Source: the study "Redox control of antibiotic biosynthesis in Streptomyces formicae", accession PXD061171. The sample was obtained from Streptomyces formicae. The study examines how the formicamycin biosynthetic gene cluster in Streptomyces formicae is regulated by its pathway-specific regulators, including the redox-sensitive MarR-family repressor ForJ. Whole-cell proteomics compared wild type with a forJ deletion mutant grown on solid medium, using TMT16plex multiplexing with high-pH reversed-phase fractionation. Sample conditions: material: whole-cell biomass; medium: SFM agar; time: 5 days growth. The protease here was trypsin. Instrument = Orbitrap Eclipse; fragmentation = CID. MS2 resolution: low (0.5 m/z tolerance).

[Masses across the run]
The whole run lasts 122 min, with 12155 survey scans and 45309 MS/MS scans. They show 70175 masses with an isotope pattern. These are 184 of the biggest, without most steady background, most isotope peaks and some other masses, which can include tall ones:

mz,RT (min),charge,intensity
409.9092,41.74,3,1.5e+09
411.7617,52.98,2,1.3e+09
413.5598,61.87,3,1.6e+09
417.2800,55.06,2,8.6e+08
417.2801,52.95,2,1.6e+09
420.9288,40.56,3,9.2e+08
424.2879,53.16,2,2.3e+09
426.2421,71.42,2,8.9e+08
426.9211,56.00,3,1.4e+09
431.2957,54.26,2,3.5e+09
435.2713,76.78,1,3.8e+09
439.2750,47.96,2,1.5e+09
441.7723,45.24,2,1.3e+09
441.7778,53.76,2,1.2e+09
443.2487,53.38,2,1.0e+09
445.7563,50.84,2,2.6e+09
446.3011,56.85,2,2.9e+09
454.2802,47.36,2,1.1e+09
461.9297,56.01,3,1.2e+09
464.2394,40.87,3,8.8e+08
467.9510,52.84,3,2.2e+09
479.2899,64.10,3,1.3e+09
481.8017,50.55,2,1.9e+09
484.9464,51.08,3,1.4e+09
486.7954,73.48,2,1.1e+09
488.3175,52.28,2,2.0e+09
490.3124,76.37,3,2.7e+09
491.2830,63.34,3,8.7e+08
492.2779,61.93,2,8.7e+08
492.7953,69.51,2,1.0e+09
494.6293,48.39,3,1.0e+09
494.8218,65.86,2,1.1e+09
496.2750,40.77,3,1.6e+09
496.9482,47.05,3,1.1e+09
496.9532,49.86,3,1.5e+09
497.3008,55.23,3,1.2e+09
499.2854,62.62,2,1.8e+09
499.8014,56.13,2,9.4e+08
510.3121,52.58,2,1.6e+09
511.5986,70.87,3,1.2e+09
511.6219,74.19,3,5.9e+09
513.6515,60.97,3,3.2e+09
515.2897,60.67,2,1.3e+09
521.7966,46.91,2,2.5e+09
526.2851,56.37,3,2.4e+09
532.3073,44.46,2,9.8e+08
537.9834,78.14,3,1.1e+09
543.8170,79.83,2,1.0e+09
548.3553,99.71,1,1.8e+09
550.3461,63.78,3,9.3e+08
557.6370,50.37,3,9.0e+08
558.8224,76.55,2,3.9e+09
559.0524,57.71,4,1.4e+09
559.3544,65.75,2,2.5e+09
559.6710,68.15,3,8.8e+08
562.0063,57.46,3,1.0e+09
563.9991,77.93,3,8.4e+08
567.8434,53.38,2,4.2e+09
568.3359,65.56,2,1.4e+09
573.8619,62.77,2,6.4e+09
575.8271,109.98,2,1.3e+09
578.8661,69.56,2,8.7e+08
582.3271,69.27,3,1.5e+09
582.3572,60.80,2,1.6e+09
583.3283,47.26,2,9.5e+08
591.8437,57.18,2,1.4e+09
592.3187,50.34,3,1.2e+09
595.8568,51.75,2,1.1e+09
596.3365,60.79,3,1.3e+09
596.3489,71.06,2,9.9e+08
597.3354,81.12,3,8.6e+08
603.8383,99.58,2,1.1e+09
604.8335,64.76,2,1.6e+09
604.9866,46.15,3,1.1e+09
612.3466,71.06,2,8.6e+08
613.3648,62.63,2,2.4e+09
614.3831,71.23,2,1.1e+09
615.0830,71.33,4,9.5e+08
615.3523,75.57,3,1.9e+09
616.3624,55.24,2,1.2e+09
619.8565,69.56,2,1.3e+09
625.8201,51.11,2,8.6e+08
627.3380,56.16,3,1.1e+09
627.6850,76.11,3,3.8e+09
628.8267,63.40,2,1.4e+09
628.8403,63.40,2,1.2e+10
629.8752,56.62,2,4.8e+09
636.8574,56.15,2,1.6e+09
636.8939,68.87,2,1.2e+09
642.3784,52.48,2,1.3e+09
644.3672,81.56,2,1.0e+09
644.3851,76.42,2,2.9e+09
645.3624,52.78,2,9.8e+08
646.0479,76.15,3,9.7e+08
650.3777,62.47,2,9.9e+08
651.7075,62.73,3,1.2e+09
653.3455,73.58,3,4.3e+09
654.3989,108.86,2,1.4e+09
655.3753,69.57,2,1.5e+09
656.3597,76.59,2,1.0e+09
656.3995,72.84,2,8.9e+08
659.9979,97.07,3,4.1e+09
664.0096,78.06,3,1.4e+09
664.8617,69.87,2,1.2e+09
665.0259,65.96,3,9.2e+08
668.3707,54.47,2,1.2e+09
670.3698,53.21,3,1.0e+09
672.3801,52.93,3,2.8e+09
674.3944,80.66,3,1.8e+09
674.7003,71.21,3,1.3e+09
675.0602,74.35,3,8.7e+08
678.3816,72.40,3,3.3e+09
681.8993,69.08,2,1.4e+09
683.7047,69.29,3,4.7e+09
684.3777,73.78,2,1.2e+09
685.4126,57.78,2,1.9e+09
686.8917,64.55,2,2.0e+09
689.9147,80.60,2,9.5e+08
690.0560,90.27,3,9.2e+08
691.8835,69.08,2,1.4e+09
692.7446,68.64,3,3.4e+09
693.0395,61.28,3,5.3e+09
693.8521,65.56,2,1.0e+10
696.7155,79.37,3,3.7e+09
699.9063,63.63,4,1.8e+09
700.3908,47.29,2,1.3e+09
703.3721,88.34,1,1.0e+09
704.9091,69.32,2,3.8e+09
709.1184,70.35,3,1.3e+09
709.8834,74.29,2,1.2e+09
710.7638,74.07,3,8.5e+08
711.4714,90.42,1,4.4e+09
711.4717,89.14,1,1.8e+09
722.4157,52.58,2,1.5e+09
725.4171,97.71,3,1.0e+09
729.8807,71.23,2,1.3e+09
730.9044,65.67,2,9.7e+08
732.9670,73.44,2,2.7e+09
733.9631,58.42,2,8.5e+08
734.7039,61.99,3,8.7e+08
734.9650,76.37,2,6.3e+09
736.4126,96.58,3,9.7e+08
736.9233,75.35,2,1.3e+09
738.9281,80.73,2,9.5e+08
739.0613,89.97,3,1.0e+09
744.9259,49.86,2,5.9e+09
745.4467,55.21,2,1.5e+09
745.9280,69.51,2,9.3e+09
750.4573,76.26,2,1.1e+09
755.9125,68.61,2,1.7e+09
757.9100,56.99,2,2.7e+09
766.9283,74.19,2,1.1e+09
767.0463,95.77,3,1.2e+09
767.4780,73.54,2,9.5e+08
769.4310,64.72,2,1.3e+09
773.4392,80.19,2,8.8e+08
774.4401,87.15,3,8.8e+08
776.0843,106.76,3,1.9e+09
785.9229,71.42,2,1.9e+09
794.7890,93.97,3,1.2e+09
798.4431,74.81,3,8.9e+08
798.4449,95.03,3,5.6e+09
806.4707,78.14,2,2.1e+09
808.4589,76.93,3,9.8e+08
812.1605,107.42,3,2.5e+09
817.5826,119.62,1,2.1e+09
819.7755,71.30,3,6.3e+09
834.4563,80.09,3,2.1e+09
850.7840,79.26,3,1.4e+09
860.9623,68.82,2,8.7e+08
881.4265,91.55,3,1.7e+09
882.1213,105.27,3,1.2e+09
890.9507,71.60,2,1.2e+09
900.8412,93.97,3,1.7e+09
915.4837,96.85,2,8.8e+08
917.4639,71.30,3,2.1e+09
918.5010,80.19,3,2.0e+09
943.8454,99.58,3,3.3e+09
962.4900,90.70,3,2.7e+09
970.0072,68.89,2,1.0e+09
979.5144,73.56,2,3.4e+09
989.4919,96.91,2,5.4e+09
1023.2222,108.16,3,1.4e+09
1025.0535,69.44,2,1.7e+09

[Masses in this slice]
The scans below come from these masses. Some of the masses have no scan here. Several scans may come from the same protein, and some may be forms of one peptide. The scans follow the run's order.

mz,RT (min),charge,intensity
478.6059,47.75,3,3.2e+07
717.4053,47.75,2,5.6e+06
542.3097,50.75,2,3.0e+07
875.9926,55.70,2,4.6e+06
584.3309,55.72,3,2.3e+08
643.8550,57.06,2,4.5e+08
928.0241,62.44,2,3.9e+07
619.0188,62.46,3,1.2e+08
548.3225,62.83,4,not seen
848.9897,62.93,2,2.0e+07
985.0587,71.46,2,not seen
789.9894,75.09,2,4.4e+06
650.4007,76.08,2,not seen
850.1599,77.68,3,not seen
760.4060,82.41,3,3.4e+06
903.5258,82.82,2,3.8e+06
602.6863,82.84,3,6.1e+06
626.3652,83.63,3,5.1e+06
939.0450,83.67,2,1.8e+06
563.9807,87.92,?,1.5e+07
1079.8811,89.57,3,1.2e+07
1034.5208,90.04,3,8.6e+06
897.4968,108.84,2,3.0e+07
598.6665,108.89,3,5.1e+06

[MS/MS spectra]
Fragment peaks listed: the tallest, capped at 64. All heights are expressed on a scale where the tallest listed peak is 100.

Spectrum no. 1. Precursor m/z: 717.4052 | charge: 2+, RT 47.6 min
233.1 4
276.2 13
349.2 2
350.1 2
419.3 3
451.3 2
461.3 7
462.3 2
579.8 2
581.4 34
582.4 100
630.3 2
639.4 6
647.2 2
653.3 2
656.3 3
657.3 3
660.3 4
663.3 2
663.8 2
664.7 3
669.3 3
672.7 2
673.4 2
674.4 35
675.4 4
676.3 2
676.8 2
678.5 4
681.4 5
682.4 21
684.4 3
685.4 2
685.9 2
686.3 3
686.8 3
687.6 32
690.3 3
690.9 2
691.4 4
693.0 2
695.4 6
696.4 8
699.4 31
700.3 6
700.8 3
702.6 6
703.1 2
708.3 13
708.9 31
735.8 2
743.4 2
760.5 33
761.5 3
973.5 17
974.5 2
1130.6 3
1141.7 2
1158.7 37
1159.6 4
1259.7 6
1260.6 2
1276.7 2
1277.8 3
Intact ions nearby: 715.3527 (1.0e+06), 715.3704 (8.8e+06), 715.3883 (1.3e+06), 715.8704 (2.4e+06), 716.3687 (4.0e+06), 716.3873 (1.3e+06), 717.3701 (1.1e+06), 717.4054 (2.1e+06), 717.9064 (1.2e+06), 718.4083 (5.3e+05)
Peaks accounted for:
y2 276.2
b1 461.3
y4 462.3
y6 674.4
y6 13C 675.4
parent-H2O^2 708.3
b4-NH3 743.4
b4 760.5
b4 13C 761.5
y9 973.5
y9 13C 974.5
b8-NH3 1141.7
b8 1158.7
b8 13C 1159.6
b9 1259.7
b9 13C 1260.6
ID: [TMTpro]-RPSDVLGETR [very strong, 99%]

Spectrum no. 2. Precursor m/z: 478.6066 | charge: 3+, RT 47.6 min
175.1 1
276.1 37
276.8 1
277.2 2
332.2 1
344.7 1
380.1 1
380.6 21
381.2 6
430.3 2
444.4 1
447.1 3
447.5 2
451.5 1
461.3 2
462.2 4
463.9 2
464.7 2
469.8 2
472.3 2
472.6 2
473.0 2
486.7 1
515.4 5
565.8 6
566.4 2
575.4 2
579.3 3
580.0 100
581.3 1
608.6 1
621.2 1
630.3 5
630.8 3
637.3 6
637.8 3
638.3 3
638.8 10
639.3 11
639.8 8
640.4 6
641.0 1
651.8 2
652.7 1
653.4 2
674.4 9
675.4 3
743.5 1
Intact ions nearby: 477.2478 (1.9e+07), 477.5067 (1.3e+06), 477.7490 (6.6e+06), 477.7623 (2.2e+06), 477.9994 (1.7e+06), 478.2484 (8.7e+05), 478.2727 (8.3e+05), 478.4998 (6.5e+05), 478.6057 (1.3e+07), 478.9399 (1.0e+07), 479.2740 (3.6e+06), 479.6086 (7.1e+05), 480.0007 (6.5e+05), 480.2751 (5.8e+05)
The same neutral mass as scan 1, in a different charge state and at about the same time. The peaks in common include scan 1's y2, y4 and y6.
Peaks accounted for:
y2 276.1
b4^2 380.6
y4 462.2
b7^2 515.4
y5 575.4
b8^2 580.0
b9^2 630.3
y6 674.4
y6 13C 675.4
ID: [TMTpro]-RPSDVLGETR [very strong, 99%]

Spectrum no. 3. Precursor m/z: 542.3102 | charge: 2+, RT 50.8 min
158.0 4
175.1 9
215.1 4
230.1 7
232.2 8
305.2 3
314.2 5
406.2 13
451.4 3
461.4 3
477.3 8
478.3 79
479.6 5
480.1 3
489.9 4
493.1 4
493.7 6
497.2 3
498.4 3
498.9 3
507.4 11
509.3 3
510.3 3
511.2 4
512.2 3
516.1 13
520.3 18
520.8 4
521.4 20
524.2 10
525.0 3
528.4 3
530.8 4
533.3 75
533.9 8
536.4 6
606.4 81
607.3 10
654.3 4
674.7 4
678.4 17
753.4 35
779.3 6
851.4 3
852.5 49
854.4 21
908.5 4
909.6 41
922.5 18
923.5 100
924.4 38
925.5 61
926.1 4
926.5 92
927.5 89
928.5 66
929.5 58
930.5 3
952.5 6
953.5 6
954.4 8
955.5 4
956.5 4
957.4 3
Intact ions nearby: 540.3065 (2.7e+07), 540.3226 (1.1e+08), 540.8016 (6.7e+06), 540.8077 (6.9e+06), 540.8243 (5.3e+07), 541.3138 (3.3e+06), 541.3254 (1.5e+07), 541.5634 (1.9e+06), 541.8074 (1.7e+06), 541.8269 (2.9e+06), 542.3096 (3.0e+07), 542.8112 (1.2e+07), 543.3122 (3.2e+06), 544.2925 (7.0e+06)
Peaks accounted for:
y1-NH3 158.0
y1 175.1
y2-NH3 215.1
y2 232.2
y3-NH3 314.2
b1 406.2
b2 477.3
y4 478.3
parent-H2O^2 533.3
b3 606.4
y5 607.3
y6 678.4
b4 753.4
b5 852.5
b6 909.6
ID: [TMTpro]-TAEFVGR [very strong, 99%]

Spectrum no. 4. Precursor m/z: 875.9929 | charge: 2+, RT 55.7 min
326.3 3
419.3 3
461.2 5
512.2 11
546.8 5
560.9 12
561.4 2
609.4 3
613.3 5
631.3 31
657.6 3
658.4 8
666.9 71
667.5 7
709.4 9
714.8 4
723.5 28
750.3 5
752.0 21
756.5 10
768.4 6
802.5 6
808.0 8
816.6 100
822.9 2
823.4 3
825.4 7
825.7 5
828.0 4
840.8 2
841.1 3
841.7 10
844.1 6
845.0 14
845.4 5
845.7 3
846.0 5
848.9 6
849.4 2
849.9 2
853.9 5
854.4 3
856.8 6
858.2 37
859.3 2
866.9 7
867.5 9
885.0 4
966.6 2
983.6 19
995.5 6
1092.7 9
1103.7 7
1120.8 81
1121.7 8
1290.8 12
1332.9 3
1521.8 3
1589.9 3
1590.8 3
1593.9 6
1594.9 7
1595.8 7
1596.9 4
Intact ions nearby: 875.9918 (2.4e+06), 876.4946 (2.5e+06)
Peaks accounted for:
y4 419.3
b1 461.2
b7^2 560.9
y6-H2O 613.3
y6 631.3
b3 657.6
b9^2 666.9
b10^2 723.5
y7-H2O 750.3
b11^2 752.0
b4 756.5
y7 768.4
b12^2 816.6
a5 841.7
b6-NH3 966.6
b6 983.6
y9 995.5
a7 1092.7
b7-NH3 1103.7
b7 1120.8
b7 13C 1121.7
y12 1290.8
b9 1332.9
ID: [TMTpro]-RPVVINHPDLGET [very strong, 99%]

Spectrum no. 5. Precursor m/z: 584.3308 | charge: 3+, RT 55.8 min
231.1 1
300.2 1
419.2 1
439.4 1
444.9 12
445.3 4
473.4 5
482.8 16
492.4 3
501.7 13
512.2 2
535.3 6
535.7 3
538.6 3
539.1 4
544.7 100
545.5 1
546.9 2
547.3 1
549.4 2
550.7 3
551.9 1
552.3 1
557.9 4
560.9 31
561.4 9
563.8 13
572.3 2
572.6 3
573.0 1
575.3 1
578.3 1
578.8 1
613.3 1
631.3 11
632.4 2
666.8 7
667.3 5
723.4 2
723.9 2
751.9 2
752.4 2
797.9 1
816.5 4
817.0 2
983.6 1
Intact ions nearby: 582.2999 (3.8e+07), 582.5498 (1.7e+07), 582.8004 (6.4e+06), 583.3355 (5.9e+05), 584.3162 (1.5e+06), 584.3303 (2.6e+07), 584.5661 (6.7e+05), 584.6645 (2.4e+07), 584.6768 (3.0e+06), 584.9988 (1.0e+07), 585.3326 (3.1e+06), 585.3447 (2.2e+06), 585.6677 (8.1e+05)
Same neutral mass as scan 4, in a different charge state and at about the same time. Shared peaks include scan 4's b6, b7^2, b9^2, b10^2, b11^2, b12^2 and y6.
Peaks accounted for:
b9^3 444.9
b10^3 482.8
b6^2 492.4
b11^3 501.7
b12^3 544.7
b7^2 560.9
y6 631.3
y6 13C 632.4
b9^2 666.8
b10^2 723.4
b11^2 751.9
b12^2 816.5
b6 983.6
ID: [TMTpro]-RPVVINHPDLGET [very strong, 99%]

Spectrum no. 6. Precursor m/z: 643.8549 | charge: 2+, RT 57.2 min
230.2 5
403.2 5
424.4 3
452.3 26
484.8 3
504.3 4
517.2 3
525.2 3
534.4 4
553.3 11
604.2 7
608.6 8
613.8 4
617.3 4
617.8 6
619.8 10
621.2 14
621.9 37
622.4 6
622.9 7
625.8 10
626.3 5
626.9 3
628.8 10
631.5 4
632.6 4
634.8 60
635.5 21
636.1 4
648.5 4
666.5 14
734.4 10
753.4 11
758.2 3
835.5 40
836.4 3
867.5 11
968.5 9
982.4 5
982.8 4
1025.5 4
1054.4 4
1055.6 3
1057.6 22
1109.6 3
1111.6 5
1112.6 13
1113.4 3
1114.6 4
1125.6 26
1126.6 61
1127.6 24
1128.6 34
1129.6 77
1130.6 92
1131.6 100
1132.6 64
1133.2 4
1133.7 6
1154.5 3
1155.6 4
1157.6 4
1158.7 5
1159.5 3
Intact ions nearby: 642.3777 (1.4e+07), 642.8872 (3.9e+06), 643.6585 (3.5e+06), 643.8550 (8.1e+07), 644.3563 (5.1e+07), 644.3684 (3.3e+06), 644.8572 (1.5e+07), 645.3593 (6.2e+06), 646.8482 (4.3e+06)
Peaks accounted for:
y4-NH3 403.2
a1 424.4
b1 452.3
y5-NH3 517.2
y5 534.4
b2 553.3
y6-NH3 604.2
y6 621.2
parent-H2O^2 634.8
b3-H2O 648.5
b3 666.5
y7 734.4
b4 753.4
y8 835.5
y8 13C 836.4
b5 867.5
b6 968.5
b7 1025.5
b8 1112.6
ID: [TMTpro]-FTISNTGSR [very strong, 99%]

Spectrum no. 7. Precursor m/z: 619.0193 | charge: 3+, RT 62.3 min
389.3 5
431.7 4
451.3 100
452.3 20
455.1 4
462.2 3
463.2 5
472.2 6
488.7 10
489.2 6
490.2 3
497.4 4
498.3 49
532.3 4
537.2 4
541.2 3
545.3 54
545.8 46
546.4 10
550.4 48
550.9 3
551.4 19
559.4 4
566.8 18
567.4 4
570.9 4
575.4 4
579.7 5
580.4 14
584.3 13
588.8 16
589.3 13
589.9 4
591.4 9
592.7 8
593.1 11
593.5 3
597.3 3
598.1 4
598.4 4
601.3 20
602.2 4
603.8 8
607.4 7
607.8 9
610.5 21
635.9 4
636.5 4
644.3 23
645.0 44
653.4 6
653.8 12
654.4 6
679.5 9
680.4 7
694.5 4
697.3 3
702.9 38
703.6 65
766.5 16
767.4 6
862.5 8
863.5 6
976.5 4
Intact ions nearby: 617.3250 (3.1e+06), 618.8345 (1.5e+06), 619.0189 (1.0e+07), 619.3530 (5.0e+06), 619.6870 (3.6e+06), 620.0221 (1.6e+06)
Peaks accounted for:
y1 451.3
y1 13C 452.3
b2 463.2
y6^2 497.4
b8^2 545.3
y2 550.4
b9^2 588.8
b10-H2O^2 644.3
b10^2 653.8
y3 679.5
b11^2 702.9
y4 766.5
y4 13C 767.4
b6 862.5
b7 976.5
ID: [TMTpro]-ASENGVNLSEVK[TMTpro] [very strong, 99%]

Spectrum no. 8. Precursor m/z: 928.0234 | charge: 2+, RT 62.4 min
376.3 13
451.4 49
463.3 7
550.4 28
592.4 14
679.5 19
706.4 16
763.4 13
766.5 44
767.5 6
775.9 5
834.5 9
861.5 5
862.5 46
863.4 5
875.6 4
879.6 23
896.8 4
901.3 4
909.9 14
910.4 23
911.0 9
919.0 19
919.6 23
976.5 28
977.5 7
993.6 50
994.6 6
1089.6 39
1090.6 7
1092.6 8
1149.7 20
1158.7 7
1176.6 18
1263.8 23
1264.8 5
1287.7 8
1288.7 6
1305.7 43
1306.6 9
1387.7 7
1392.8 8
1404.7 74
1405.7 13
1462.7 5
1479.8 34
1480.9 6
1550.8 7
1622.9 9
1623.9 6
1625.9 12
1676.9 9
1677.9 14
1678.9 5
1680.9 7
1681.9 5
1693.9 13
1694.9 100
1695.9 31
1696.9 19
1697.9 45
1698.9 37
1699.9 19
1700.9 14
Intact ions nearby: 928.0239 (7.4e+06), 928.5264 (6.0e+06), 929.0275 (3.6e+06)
Same neutral mass as scan 7, at another charge and at about the same time. Shared peaks include scan 7's b2, b6, b7, y1, y2, y3 and y4.
Peaks accounted for:
b1 376.3
y1 451.4
b2 463.3
y2 550.4
b3 592.4
y3 679.5
b4 706.4
b5 763.4
y4 766.5
y4 13C 767.5
a6 834.5
y5-H2O 861.5
b6 862.5
b6 13C 863.4
y5 879.6
parent-H2O^2 919.0
b7 976.5
b7 13C 977.5
y6 993.6
y6 13C 994.6
b8 1089.6
b8 13C 1090.6
y7 1092.6
y8 1149.7
b9-H2O 1158.7
b9 1176.6
y9 1263.8
y9 13C 1264.8
b10-H2O 1287.7
b10 1305.7
b10 13C 1306.6
b11-NH3 1387.7
y10 1392.8
b11 1404.7
b11 13C 1405.7
y11-NH3 1462.7
y11 1479.8
y11 13C 1480.9
ID: [TMTpro]-ASENGVNLSEVK[TMTpro] [very strong, 99%]

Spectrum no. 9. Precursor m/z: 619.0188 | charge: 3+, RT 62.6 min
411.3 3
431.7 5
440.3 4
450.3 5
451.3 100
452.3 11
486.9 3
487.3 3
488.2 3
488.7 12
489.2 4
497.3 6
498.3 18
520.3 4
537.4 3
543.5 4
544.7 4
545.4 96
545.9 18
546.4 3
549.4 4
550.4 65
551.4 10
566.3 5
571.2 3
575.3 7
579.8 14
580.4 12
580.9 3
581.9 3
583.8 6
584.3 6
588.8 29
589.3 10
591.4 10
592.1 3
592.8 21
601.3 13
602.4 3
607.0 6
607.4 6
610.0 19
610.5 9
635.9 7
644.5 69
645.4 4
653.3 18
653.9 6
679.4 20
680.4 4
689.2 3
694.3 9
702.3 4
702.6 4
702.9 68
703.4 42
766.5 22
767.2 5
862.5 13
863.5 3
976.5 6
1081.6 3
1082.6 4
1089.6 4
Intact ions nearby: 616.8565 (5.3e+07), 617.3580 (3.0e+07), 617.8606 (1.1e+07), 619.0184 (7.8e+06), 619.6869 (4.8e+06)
Same precursor as scan 7 and at about the same time. The peaks in common include scan 7's b9^2, b10^2, b11^2, y1, y2, y3, y4 and y6^2.
Peaks accounted for:
y5^2 440.3
y1 451.3
y1 13C 452.3
b7^2 488.7
y6^2 497.3
b8^2 545.4
y2 550.4
y2 13C 551.4
b9-H2O^2 579.8
b9^2 588.8
b10-H2O^2 644.5
b10^2 653.3
y3 679.4
y3 13C 680.4
b11^2 702.9
y4 766.5
b6 862.5
b6 13C 863.5
b7 976.5
b8 1089.6
ID: [TMTpro]-ASENGVNLSEVK[TMTpro] [very strong, 99%]

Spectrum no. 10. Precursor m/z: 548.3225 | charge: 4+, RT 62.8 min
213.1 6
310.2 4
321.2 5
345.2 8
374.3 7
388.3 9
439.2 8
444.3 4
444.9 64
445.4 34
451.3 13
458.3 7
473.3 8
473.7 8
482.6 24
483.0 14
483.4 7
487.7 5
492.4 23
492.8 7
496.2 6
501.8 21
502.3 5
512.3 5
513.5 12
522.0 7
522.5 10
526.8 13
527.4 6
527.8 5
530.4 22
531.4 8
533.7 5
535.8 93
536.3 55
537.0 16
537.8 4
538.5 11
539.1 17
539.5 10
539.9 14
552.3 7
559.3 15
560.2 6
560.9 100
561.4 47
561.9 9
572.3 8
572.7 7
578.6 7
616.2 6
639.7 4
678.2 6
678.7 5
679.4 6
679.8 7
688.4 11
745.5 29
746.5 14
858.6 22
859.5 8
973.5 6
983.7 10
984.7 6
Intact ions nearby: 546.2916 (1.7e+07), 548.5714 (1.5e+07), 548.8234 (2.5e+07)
Against scan 4, the neutral mass is about 439.29 Da heavier. Shared peaks include scan 4's b6 and b7^2. Shifted by that mass: that scan's y4 to 858.6 (y8 here).
Peaks accounted for:
y3 345.2
b9^3 444.9
y4 458.3
b10^3 483.0
b6^2 492.4
b11^3 501.8
y10-H2O^2 526.8
a2 530.4
y10^2 535.8
y5 559.3
y5 13C 560.2
b7^2 560.9
y6 688.4
y7 745.5
y7 13C 746.5
y8 858.6
y8 13C 859.5
y9 973.5
b6 983.7
b6 13C 984.7
ID: [TMTpro]-RPVVINHPDLGETIAVR [very strong, 99%]

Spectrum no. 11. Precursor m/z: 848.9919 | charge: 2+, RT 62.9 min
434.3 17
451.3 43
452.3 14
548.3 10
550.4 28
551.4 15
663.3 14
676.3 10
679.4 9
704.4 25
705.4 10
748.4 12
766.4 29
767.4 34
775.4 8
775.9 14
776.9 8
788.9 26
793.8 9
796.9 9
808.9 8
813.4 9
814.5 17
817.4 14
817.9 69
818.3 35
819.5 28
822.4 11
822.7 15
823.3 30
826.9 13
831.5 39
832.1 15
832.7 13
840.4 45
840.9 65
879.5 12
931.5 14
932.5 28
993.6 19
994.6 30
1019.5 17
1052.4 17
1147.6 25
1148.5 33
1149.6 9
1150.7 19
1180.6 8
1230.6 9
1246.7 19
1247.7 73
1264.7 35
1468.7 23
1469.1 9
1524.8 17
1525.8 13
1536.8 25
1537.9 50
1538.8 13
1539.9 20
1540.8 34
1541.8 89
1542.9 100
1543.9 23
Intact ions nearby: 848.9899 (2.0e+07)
Against scan 8, this peptide measures about 158.06 Da lighter. Shared peaks include scan 8's y1, y2, y3, y4, y5, y6 and y8. Moved by the same mass: scan 8's b3 to 434.3 (b1 here), b4 to 548.3 (b2 here), b6 to 704.4 (b4 here), b7 to 818.3 (b5 here), b8 to 931.5 (b6 here).
Peaks accounted for:
b1 434.3
y1 451.3
y1 13C 452.3
b2 548.3
y2 550.4
a4 676.3
y3 679.4
b4 704.4
b4 13C 705.4
y4 766.4
b5 818.3
parent-H2O^2 840.4
parent-NH3^2 840.9
y5 879.5
b6 931.5
y6 993.6
b8 1147.6
y8 1149.6
b9 1246.7
ID: [TMTpro]-ENGVNLSEVK[TMTpro] [very strong, 99%]

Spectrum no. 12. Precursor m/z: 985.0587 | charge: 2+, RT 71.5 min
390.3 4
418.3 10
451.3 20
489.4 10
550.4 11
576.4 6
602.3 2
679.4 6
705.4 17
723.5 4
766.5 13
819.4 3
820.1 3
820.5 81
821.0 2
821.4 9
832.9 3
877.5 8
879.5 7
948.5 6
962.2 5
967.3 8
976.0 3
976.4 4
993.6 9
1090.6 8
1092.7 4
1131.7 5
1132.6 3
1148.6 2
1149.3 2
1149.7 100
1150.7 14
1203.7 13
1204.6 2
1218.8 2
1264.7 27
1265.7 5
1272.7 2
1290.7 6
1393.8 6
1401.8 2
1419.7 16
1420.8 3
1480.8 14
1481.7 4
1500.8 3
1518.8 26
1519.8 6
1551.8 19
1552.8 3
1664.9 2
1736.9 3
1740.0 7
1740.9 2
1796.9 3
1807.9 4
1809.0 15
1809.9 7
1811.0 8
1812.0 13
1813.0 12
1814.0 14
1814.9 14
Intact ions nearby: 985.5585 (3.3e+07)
Against scan 7, the neutral mass is about 114.07 Da heavier. The peaks in common include that scan's y1, y2, y3 and y4. Moved by the same mass: scan 7's b7 to 1090.6 (b8 here).
Peaks accounted for:
a1 390.3
b1 418.3
y1 451.3
b2 489.4
y2 550.4
b3 576.4
y3 679.4
b4 705.4
y4 766.5
b5 820.5
b6 877.5
y5 879.5
a7 948.5
y6 993.6
b8 1090.6
y7 1092.7
y8-H2O 1131.7
y8 1149.7
y8 13C 1150.7
b9 1203.7
b9 13C 1204.6
y9 1264.7
y9 13C 1265.7
b10-H2O 1272.7
b10 1290.7
y10 1393.8
b11-H2O 1401.8
b11 1419.7
b11 13C 1420.8
y11 1480.8
y11 13C 1481.7
b12-H2O 1500.8
b12 1518.8
b12 13C 1519.8
y12 1551.8
y12 13C 1552.8
ID: [TMTpro]-LASEN[Deamidated]GVNLSEVK[TMTpro] [very strong, 99%]

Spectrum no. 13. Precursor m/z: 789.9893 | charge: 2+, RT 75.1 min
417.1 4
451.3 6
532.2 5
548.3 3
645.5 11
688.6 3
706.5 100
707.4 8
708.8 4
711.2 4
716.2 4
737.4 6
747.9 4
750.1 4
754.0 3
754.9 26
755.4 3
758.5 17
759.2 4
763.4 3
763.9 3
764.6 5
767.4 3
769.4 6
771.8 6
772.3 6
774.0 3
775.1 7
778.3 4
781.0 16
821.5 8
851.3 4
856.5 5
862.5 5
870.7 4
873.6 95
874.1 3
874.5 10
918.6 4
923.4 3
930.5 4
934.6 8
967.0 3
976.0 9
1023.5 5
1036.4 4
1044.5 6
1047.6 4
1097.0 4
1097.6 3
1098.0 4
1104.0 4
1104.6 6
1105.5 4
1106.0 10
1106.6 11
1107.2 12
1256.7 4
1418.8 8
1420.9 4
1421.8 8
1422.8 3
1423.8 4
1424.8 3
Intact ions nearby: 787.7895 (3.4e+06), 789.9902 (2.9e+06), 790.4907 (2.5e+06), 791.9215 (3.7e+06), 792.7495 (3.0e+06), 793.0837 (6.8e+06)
Peaks accounted for:
y1 451.3
b4 645.5
y4 706.5
y4 13C 707.4
b5 758.5
parent-H2O^2 781.0
y5 821.5
b6 873.6
y6 934.6
y7 1047.6
ID: [TMTpro]-GGLLLDPGTK[TMTpro] [very strong, 99%]

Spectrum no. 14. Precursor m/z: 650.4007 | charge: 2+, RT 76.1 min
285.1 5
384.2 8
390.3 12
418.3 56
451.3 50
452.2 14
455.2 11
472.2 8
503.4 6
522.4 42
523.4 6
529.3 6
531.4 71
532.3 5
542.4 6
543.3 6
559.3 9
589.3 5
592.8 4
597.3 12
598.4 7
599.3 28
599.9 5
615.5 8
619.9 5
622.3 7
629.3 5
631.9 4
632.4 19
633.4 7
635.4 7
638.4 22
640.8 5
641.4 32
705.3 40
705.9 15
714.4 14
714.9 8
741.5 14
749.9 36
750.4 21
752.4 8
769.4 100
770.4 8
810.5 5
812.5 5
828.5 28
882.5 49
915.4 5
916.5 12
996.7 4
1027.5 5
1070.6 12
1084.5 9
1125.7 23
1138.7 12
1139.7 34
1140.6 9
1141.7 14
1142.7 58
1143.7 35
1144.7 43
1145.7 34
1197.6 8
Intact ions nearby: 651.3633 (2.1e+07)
Peaks accounted for:
a1 390.3
b1 418.3
y4-NH3 455.2
y4 472.2
a2 503.4
b2 531.4
b2 13C 532.3
y5 559.3
parent-H2O^2 641.4
b4 741.5
y7-NH3 752.4
y7 769.4
y7 13C 770.4
b5-H2O 810.5
b5 828.5
y8 882.5
b7 996.7
b8 1125.7
ID: [TMTpro]-LLPISPAER [very strong, 99%]

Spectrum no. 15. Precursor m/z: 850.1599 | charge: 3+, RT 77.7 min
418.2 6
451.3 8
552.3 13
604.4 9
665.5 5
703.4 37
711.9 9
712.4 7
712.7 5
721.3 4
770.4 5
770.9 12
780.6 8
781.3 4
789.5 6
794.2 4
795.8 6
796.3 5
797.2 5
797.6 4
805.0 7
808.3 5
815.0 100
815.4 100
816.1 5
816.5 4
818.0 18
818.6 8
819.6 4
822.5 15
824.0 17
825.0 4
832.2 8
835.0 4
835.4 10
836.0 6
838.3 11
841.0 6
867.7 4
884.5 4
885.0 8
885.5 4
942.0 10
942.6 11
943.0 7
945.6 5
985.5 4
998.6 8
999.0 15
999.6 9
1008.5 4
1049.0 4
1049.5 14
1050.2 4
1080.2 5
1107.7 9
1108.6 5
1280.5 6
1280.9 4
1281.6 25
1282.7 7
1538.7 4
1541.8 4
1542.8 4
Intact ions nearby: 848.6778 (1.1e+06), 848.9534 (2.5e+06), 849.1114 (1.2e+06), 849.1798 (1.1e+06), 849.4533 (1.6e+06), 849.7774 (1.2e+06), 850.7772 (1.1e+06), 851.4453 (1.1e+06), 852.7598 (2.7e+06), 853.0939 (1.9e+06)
Peaks accounted for:
y1 451.3
y2 552.3
y3 665.5
b11-H2O^2 711.9
b12^2 770.9
y4 780.6
y12^2 818.6
b13^2 835.4
b15^2 942.0
b16^2 999.0
y6 1008.5
b17^2 1049.5
y7 1107.7
y7 13C 1108.6
ID: [TMTpro]-ALHSQAQLTSVVEVDITK[TMTpro] as its M+1 isotope [strong, 85%]

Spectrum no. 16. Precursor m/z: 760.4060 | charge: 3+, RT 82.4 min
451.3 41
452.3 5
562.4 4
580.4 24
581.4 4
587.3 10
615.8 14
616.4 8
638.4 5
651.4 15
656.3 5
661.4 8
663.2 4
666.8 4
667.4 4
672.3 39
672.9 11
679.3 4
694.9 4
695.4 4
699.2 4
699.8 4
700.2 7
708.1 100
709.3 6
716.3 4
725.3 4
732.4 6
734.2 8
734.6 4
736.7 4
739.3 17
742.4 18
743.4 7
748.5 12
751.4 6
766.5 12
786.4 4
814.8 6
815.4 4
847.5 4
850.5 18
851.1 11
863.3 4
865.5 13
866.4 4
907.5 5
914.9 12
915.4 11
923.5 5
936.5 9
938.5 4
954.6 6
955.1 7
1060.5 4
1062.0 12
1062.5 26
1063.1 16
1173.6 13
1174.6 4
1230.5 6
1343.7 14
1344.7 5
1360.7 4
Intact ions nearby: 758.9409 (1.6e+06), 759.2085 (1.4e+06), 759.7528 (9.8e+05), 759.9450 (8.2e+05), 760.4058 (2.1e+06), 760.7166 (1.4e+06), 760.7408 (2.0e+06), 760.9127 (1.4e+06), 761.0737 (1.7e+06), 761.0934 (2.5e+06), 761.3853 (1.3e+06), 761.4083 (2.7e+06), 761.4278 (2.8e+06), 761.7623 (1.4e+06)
Peaks accounted for:
y1 451.3
y1 13C 452.3
y2-H2O 562.4
y2 580.4
y2 13C 581.4
b7^2 or a2 587.3
b8^2 615.8
y3 651.4
y10^2 667.4
b9^2 672.3
b10^2 708.1
y4-H2O or b11-H2O^2 748.5
y4 766.5
y5-H2O 847.5
b13^2 850.5
y5 865.5
y5 13C 866.4
b14^2 914.9
y6 936.5
b6 1060.5
b7 1173.6
b7 13C 1174.6
b8 1230.5
b9 1343.7
b9 13C 1344.7
ID: [TMTpro]-YFDSENIGIAVDAEK[TMTpro] [very strong, 99%]

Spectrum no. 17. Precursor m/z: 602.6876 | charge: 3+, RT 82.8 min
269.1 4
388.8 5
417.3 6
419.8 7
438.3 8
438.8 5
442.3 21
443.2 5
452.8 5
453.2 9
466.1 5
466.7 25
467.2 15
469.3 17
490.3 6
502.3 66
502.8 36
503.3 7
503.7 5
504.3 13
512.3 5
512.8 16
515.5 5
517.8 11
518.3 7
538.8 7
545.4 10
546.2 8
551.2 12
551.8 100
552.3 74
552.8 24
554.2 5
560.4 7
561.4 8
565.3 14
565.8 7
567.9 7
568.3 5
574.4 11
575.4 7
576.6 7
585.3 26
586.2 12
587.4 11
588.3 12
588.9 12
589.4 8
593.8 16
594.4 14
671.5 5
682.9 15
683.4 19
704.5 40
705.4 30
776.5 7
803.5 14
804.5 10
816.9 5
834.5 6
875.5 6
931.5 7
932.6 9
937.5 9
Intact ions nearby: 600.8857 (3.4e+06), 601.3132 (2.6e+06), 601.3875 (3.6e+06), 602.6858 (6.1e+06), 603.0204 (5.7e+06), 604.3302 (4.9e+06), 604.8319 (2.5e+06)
Peaks accounted for:
y4 442.3
y4 13C 443.2
b7^2 467.2
b8^2 502.3
y11^2 551.2
b9^2 552.3
y5-NH3 588.3
b11^2 682.9
y6 704.5
b5 776.5
y7 803.5
b6 875.5
y9 931.5
b7 932.6
ID: [TMTpro]-LADTAVGAVVYPGIR [very strong, 99%]

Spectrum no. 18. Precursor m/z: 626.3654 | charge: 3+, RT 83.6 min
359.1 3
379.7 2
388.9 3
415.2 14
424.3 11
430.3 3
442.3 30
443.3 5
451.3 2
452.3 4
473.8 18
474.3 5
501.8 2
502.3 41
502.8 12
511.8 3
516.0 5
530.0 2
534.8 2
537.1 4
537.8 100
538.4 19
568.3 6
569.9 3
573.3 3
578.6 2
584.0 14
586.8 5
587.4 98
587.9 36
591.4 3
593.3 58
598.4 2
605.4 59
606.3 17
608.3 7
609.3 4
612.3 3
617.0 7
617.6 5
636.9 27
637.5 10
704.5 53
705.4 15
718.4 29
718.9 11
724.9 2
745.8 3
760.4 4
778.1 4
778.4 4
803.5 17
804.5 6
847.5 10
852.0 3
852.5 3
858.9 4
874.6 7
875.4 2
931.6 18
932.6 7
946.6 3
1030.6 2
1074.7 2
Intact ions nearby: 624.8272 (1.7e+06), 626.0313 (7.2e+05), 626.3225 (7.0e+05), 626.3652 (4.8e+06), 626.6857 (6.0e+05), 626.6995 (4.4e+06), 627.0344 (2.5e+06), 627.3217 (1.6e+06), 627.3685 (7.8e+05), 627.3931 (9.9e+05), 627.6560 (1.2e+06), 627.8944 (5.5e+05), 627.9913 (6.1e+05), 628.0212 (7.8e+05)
Compared with scan 17, the neutral mass is about 71.03 Da heavier. The peaks in common include that scan's y4, y6, y7 and y9. Shifted by that mass, divided by the ion's charge: scan 17's b5 to 847.5 (b6 here), b6 to 946.6 (b7 here), b7^2 to 502.3 (b8^2 here), b8^2 to 537.8 (b9^2 here), b11^2 to 718.4 (b12^2 here).
Peaks accounted for:
y4-H2O or b6^2 424.3
y4 442.3
y4 13C 443.3
b7^2 473.8
b8^2 502.3
y10^2 516.0
b9^2 537.8
b10^2 or y5-H2O 587.4
y5 605.4
y5 13C 606.3
b11^2 636.9
y6 704.5
y6 13C 705.4
b12^2 718.4
y7 803.5
y7 13C 804.5
b6 847.5
b15^2 852.0
y8 874.6
y8 13C 875.4
y9 931.6
y9 13C 932.6
b7 946.6
y10 1030.6
b9 1074.7
ID: [TMTpro]-ALADTAVGAVVYPGIR [strong, 90%]

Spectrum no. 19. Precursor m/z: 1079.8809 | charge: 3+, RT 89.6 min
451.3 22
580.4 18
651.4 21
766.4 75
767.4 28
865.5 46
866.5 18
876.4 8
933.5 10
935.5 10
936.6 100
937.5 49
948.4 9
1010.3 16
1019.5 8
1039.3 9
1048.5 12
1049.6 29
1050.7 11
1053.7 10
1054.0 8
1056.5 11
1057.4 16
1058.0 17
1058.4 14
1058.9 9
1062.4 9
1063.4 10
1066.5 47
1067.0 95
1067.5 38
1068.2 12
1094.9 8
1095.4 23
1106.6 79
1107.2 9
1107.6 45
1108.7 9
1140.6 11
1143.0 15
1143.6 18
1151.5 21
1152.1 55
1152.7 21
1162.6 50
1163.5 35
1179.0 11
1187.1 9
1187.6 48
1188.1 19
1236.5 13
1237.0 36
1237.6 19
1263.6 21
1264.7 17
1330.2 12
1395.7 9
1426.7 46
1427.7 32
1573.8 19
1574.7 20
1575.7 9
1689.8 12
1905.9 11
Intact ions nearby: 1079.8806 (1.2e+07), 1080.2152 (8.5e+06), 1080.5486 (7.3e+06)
Against scan 16, the neutral mass is about 958.42 Da heavier. Recurring here: scan 16's y1, y2, y3, y4, y5 and y6. Shifted by that mass, divided by the ion's charge: that scan's b9^2 to 1151.5 (b18^2 here), b10^2 to 1187.1 (b19^2 here).
Peaks accounted for:
y1 451.3
y2 580.4
y3 651.4
y4 766.4
y4 13C 767.4
y5 865.5
y5 13C 866.5
y6 936.6
y6 13C 937.5
b6 948.4
b15^2 1010.3
b7 or y7 1049.6
b16^2 1067.0
b17^2 or y17^2 1094.9
y8 1106.6
b18^2 1151.5
b8 1162.6
b8 13C 1163.5
b19^2 1187.1
b20^2 1237.0
b9 1263.6
b9 13C 1264.7
b10 1426.7
b10 13C 1427.7
b11 1573.8
b11 13C 1574.7
ID: [TMTpro]-INDDEGTITYFDSENIGIAVDAEK[TMTpro] [very strong, 99%]

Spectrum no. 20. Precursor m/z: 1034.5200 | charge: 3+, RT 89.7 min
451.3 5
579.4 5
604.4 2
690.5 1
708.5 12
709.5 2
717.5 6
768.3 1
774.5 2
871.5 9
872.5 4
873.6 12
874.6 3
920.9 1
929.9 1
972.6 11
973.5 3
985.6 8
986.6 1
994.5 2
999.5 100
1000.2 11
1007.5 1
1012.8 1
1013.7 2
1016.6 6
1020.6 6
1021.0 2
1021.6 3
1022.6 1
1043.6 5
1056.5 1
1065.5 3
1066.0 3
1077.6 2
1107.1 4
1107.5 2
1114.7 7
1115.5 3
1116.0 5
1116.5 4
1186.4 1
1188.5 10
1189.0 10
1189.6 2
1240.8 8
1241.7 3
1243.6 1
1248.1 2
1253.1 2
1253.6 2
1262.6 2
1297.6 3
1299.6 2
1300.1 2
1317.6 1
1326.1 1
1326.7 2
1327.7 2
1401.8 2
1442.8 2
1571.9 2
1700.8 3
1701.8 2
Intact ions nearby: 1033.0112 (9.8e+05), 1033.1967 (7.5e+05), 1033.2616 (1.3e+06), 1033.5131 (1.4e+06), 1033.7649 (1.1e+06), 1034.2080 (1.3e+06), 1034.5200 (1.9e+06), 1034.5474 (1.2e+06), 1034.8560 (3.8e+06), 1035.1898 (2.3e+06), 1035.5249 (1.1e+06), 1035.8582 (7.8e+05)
Peaks accounted for:
y1 451.3
y2 579.4
b3 604.4
y3 708.5
y3 13C 709.5
b4 717.5
b5 774.5
y4 871.5
y4 13C 872.5
b6 873.6
b6 13C 874.6
y5 972.6
y5 13C 973.5
b16-H2O^2 985.6
b7 1020.6
b17-H2O^2 1021.0
y6 1043.6
b18^2 1065.5
b8 1077.6
y7 1114.7
y7 13C 1115.5
b19^2 1116.0
b20-H2O^2 1188.5
b9 1240.8
b9 13C 1241.7
y10 1401.8
b11 1442.8
b12 1571.9
b13 1700.8
b13 13C 1701.8
ID: [TMTpro]-LDAIGVFGYSDEEGTEAATYEQK[TMTpro] [very strong, 99%]

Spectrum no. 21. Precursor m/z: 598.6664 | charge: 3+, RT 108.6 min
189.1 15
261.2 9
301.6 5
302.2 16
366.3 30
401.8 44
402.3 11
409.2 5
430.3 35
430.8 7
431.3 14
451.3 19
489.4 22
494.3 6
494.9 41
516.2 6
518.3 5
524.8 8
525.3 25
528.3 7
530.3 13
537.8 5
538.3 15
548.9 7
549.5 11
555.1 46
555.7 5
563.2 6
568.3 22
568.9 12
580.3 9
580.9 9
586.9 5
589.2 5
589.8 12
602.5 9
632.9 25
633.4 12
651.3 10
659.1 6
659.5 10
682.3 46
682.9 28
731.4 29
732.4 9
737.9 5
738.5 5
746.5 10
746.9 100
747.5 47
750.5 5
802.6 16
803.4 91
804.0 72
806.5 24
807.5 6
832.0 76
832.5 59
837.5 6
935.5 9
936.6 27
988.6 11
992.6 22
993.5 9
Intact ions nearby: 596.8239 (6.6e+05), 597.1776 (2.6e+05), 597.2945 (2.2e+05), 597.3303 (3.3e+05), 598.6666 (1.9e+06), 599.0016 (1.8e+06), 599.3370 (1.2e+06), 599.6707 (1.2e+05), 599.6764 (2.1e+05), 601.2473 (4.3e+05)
Peaks accounted for:
y2 189.1
y3 302.2
b4^2 366.3
b5^2 401.8
b6^2 430.3
y4 431.3
b2 489.4
b7^2 494.9
y5 530.3
b8^2 568.3
b3 602.5
b9^2 632.9
y6 659.5
b10^2 682.3
b4 731.4
b4 13C 732.4
b11-H2O^2 737.9
b11^2 746.9
b5 802.6
b12^2 803.4
y7 806.5
y7 13C 807.5
b13^2 832.0
y8 935.5
b7 988.6
y9 992.6
y9 13C 993.5
ID: [TMTpro]-AILEAGEFEVELGL [strong, 90%]

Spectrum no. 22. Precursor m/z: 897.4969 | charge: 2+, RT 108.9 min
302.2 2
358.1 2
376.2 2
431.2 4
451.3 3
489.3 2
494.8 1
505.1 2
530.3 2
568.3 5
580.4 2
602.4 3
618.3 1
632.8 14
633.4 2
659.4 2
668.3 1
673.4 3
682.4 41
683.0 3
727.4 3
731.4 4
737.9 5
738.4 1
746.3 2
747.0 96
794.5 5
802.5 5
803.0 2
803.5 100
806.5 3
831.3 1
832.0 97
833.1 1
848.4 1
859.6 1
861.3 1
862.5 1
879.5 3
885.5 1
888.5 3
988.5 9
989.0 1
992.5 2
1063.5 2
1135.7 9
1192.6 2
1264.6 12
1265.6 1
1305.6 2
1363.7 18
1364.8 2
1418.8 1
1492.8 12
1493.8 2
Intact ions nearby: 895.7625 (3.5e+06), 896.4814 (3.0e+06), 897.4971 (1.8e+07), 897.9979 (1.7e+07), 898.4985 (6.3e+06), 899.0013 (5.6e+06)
The same neutral mass as scan 21, at another charge and at about the same time. The peaks in common include scan 21's b4, b5, b7, y3, y4, y5, y6 and y7.
Peaks accounted for:
y3 302.2
b1 376.2
y4 431.2
b2 489.3
y5 530.3
b3 602.4
y6 659.4
b4 731.4
b5 802.5
y7 806.5
parent-H2O^2 888.5
b7 988.5
b8 1135.7
y11 1192.6
b9 1264.6
b9 13C 1265.6
b10 1363.7
b10 13C 1364.8
b11 1492.8
b11 13C 1493.8
ID: [TMTpro]-AILEAGEFEVELGL [very strong, 99%]

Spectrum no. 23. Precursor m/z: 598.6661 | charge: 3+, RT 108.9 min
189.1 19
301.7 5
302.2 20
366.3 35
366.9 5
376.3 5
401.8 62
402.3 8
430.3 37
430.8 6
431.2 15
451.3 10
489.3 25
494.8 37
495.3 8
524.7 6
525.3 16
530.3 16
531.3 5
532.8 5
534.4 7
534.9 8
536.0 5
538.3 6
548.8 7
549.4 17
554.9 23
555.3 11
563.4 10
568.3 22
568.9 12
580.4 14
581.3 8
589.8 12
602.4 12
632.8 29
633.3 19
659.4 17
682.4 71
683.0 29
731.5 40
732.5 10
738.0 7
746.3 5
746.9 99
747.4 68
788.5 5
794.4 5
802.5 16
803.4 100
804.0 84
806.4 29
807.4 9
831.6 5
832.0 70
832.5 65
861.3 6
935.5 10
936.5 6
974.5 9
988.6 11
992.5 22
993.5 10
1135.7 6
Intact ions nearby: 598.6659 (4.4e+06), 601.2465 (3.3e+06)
Same precursor as scan 21 and at about the same time. Recurring here: scan 21's y2, y3, y4, y5, y6, y7, y8 and y9.
Peaks accounted for:
y2 189.1
y3 302.2
b4^2 366.3
b1 376.3
b5^2 401.8
b6^2 430.3
y4 431.2
b2 489.3
b7^2 494.8
y5 530.3
y5 13C 531.3
b8^2 568.3
b3 602.4
b9^2 632.8
y6 659.4
b10^2 682.4
b4 731.5
b4 13C 732.5
b11-H2O^2 738.0
b11^2 746.9
y7-H2O 788.5
b12-H2O^2 794.4
b5 802.5
b12^2 803.4
y7 806.4
y7 13C 807.4
a6 831.6
b13^2 832.0
y8 935.5
y8 13C 936.5
y9-H2O 974.5
b7 988.6
y9 992.5
y9 13C 993.5
b8 1135.7
ID: [TMTpro]-AILEAGEFEVELGL [strong, 90%]

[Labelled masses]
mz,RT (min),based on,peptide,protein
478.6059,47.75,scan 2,[TMTpro]-RPSDVLGETR,rimO
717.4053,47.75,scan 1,[TMTpro]-RPSDVLGETR,rimO
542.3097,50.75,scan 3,[TMTpro]-TAEFVGR,Sarcosine oxidase alpha subunit (A0A291QLI4)
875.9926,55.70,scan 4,[TMTpro]-RPVVINHPDLGET,Dihydrolipoamide acetyltransferase component of pyruvate dehydrogenase complex (A0A291Q6W9)
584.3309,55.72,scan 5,[TMTpro]-RPVVINHPDLGET,Dihydrolipoamide acetyltransferase component of pyruvate dehydrogenase complex (A0A291Q6W9)
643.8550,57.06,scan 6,[TMTpro]-FTISNTGSR,Dihydrolipoamide acetyltransferase component of pyruvate dehydrogenase complex (A0A291Q6W9)
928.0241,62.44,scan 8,[TMTpro]-ASENGVNLSEVK[TMTpro],Dihydrolipoamide acetyltransferase component of pyruvate dehydrogenase complex (A0A291Q6W9)
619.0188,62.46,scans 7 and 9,[TMTpro]-ASENGVNLSEVK[TMTpro],Dihydrolipoamide acetyltransferase component of pyruvate dehydrogenase complex (A0A291Q6W9)
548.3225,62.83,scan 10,[TMTpro]-RPVVINHPDLGETIAVR,Dihydrolipoamide acetyltransferase component of pyruvate dehydrogenase complex (A0A291Q6W9)
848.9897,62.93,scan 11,[TMTpro]-ENGVNLSEVK[TMTpro],Dihydrolipoamide acetyltransferase component of pyruvate dehydrogenase complex (A0A291Q6W9)
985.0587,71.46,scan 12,[TMTpro]-LASEN[Deamidated]GVNLSEVK[TMTpro],Dihydrolipoamide acetyltransferase component of pyruvate dehydrogenase complex (A0A291Q6W9)
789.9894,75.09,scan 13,[TMTpro]-GGLLLDPGTK[TMTpro],Sarcosine oxidase alpha subunit (A0A291QLI4)
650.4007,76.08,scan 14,[TMTpro]-LLPISPAER,rimO
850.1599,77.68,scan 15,[TMTpro]-ALHSQAQLTSVVEVDITK[TMTpro] as its M+1 isotope,Dihydrolipoamide acetyltransferase component of pyruvate dehydrogenase complex (A0A291Q6W9)
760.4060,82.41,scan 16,[TMTpro]-YFDSENIGIAVDAEK[TMTpro],Dihydrolipoamide acetyltransferase component of pyruvate dehydrogenase complex (A0A291Q6W9)
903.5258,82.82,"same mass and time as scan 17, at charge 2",[TMTpro]-LADTAVGAVVYPGIR,Phosphoglycolate phosphatase (A0A291Q2L4)
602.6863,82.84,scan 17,[TMTpro]-LADTAVGAVVYPGIR,Phosphoglycolate phosphatase (A0A291Q2L4)
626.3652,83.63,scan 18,[TMTpro]-ALADTAVGAVVYPGIR,Phosphoglycolate phosphatase (A0A291Q2L4)
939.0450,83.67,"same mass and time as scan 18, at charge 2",[TMTpro]-ALADTAVGAVVYPGIR,Phosphoglycolate phosphatase (A0A291Q2L4)
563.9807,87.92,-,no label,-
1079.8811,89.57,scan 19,[TMTpro]-INDDEGTITYFDSENIGIAVDAEK[TMTpro],Dihydrolipoamide acetyltransferase component of pyruvate dehydrogenase complex (A0A291Q6W9)
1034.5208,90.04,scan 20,[TMTpro]-LDAIGVFGYSDEEGTEAATYEQK[TMTpro],rimO
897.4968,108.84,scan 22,[TMTpro]-AILEAGEFEVELGL,Dihydrolipoamide acetyltransferase component of pyruvate dehydrogenase complex (A0A291Q6W9)
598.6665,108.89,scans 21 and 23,[TMTpro]-AILEAGEFEVELGL,Dihydrolipoamide acetyltransferase component of pyruvate dehydrogenase complex (A0A291Q6W9)

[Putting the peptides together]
- Scans 1, 2, 14 and 20: 3 peptides of Ribosomal protein uS12 methylthiotransferase RimO (rimO, A0A291QH62). These scans cover residues 136-144, 220-229 and 371-393 of its 493 residues.
- Scans 3 and 13: 2 peptides of Sarcosine oxidase alpha subunit (KY5_7305, A0A291QLI4). These scans cover residues 252-261 and 351-357 of its 406 residues.
- Scans 4, 5, 6, 7, 8, 9, 10, 11, 12, 15, 16, 19, 21, 22 and 23: 10 peptides of Dihydrolipoamide acetyltransferase component of pyruvate dehydrogenase complex (KY5_2166, A0A291Q6W9). These scans cover residues 294-306, 372-389, 433-456, 500-508, 533-549 and 577-590 of its 590 residues.
- Scans 17 and 18: 2 peptides of Phosphoglycolate phosphatase (KY5_0709, A0A291Q2L4). These scans cover residues 81-96 of its 223 residues.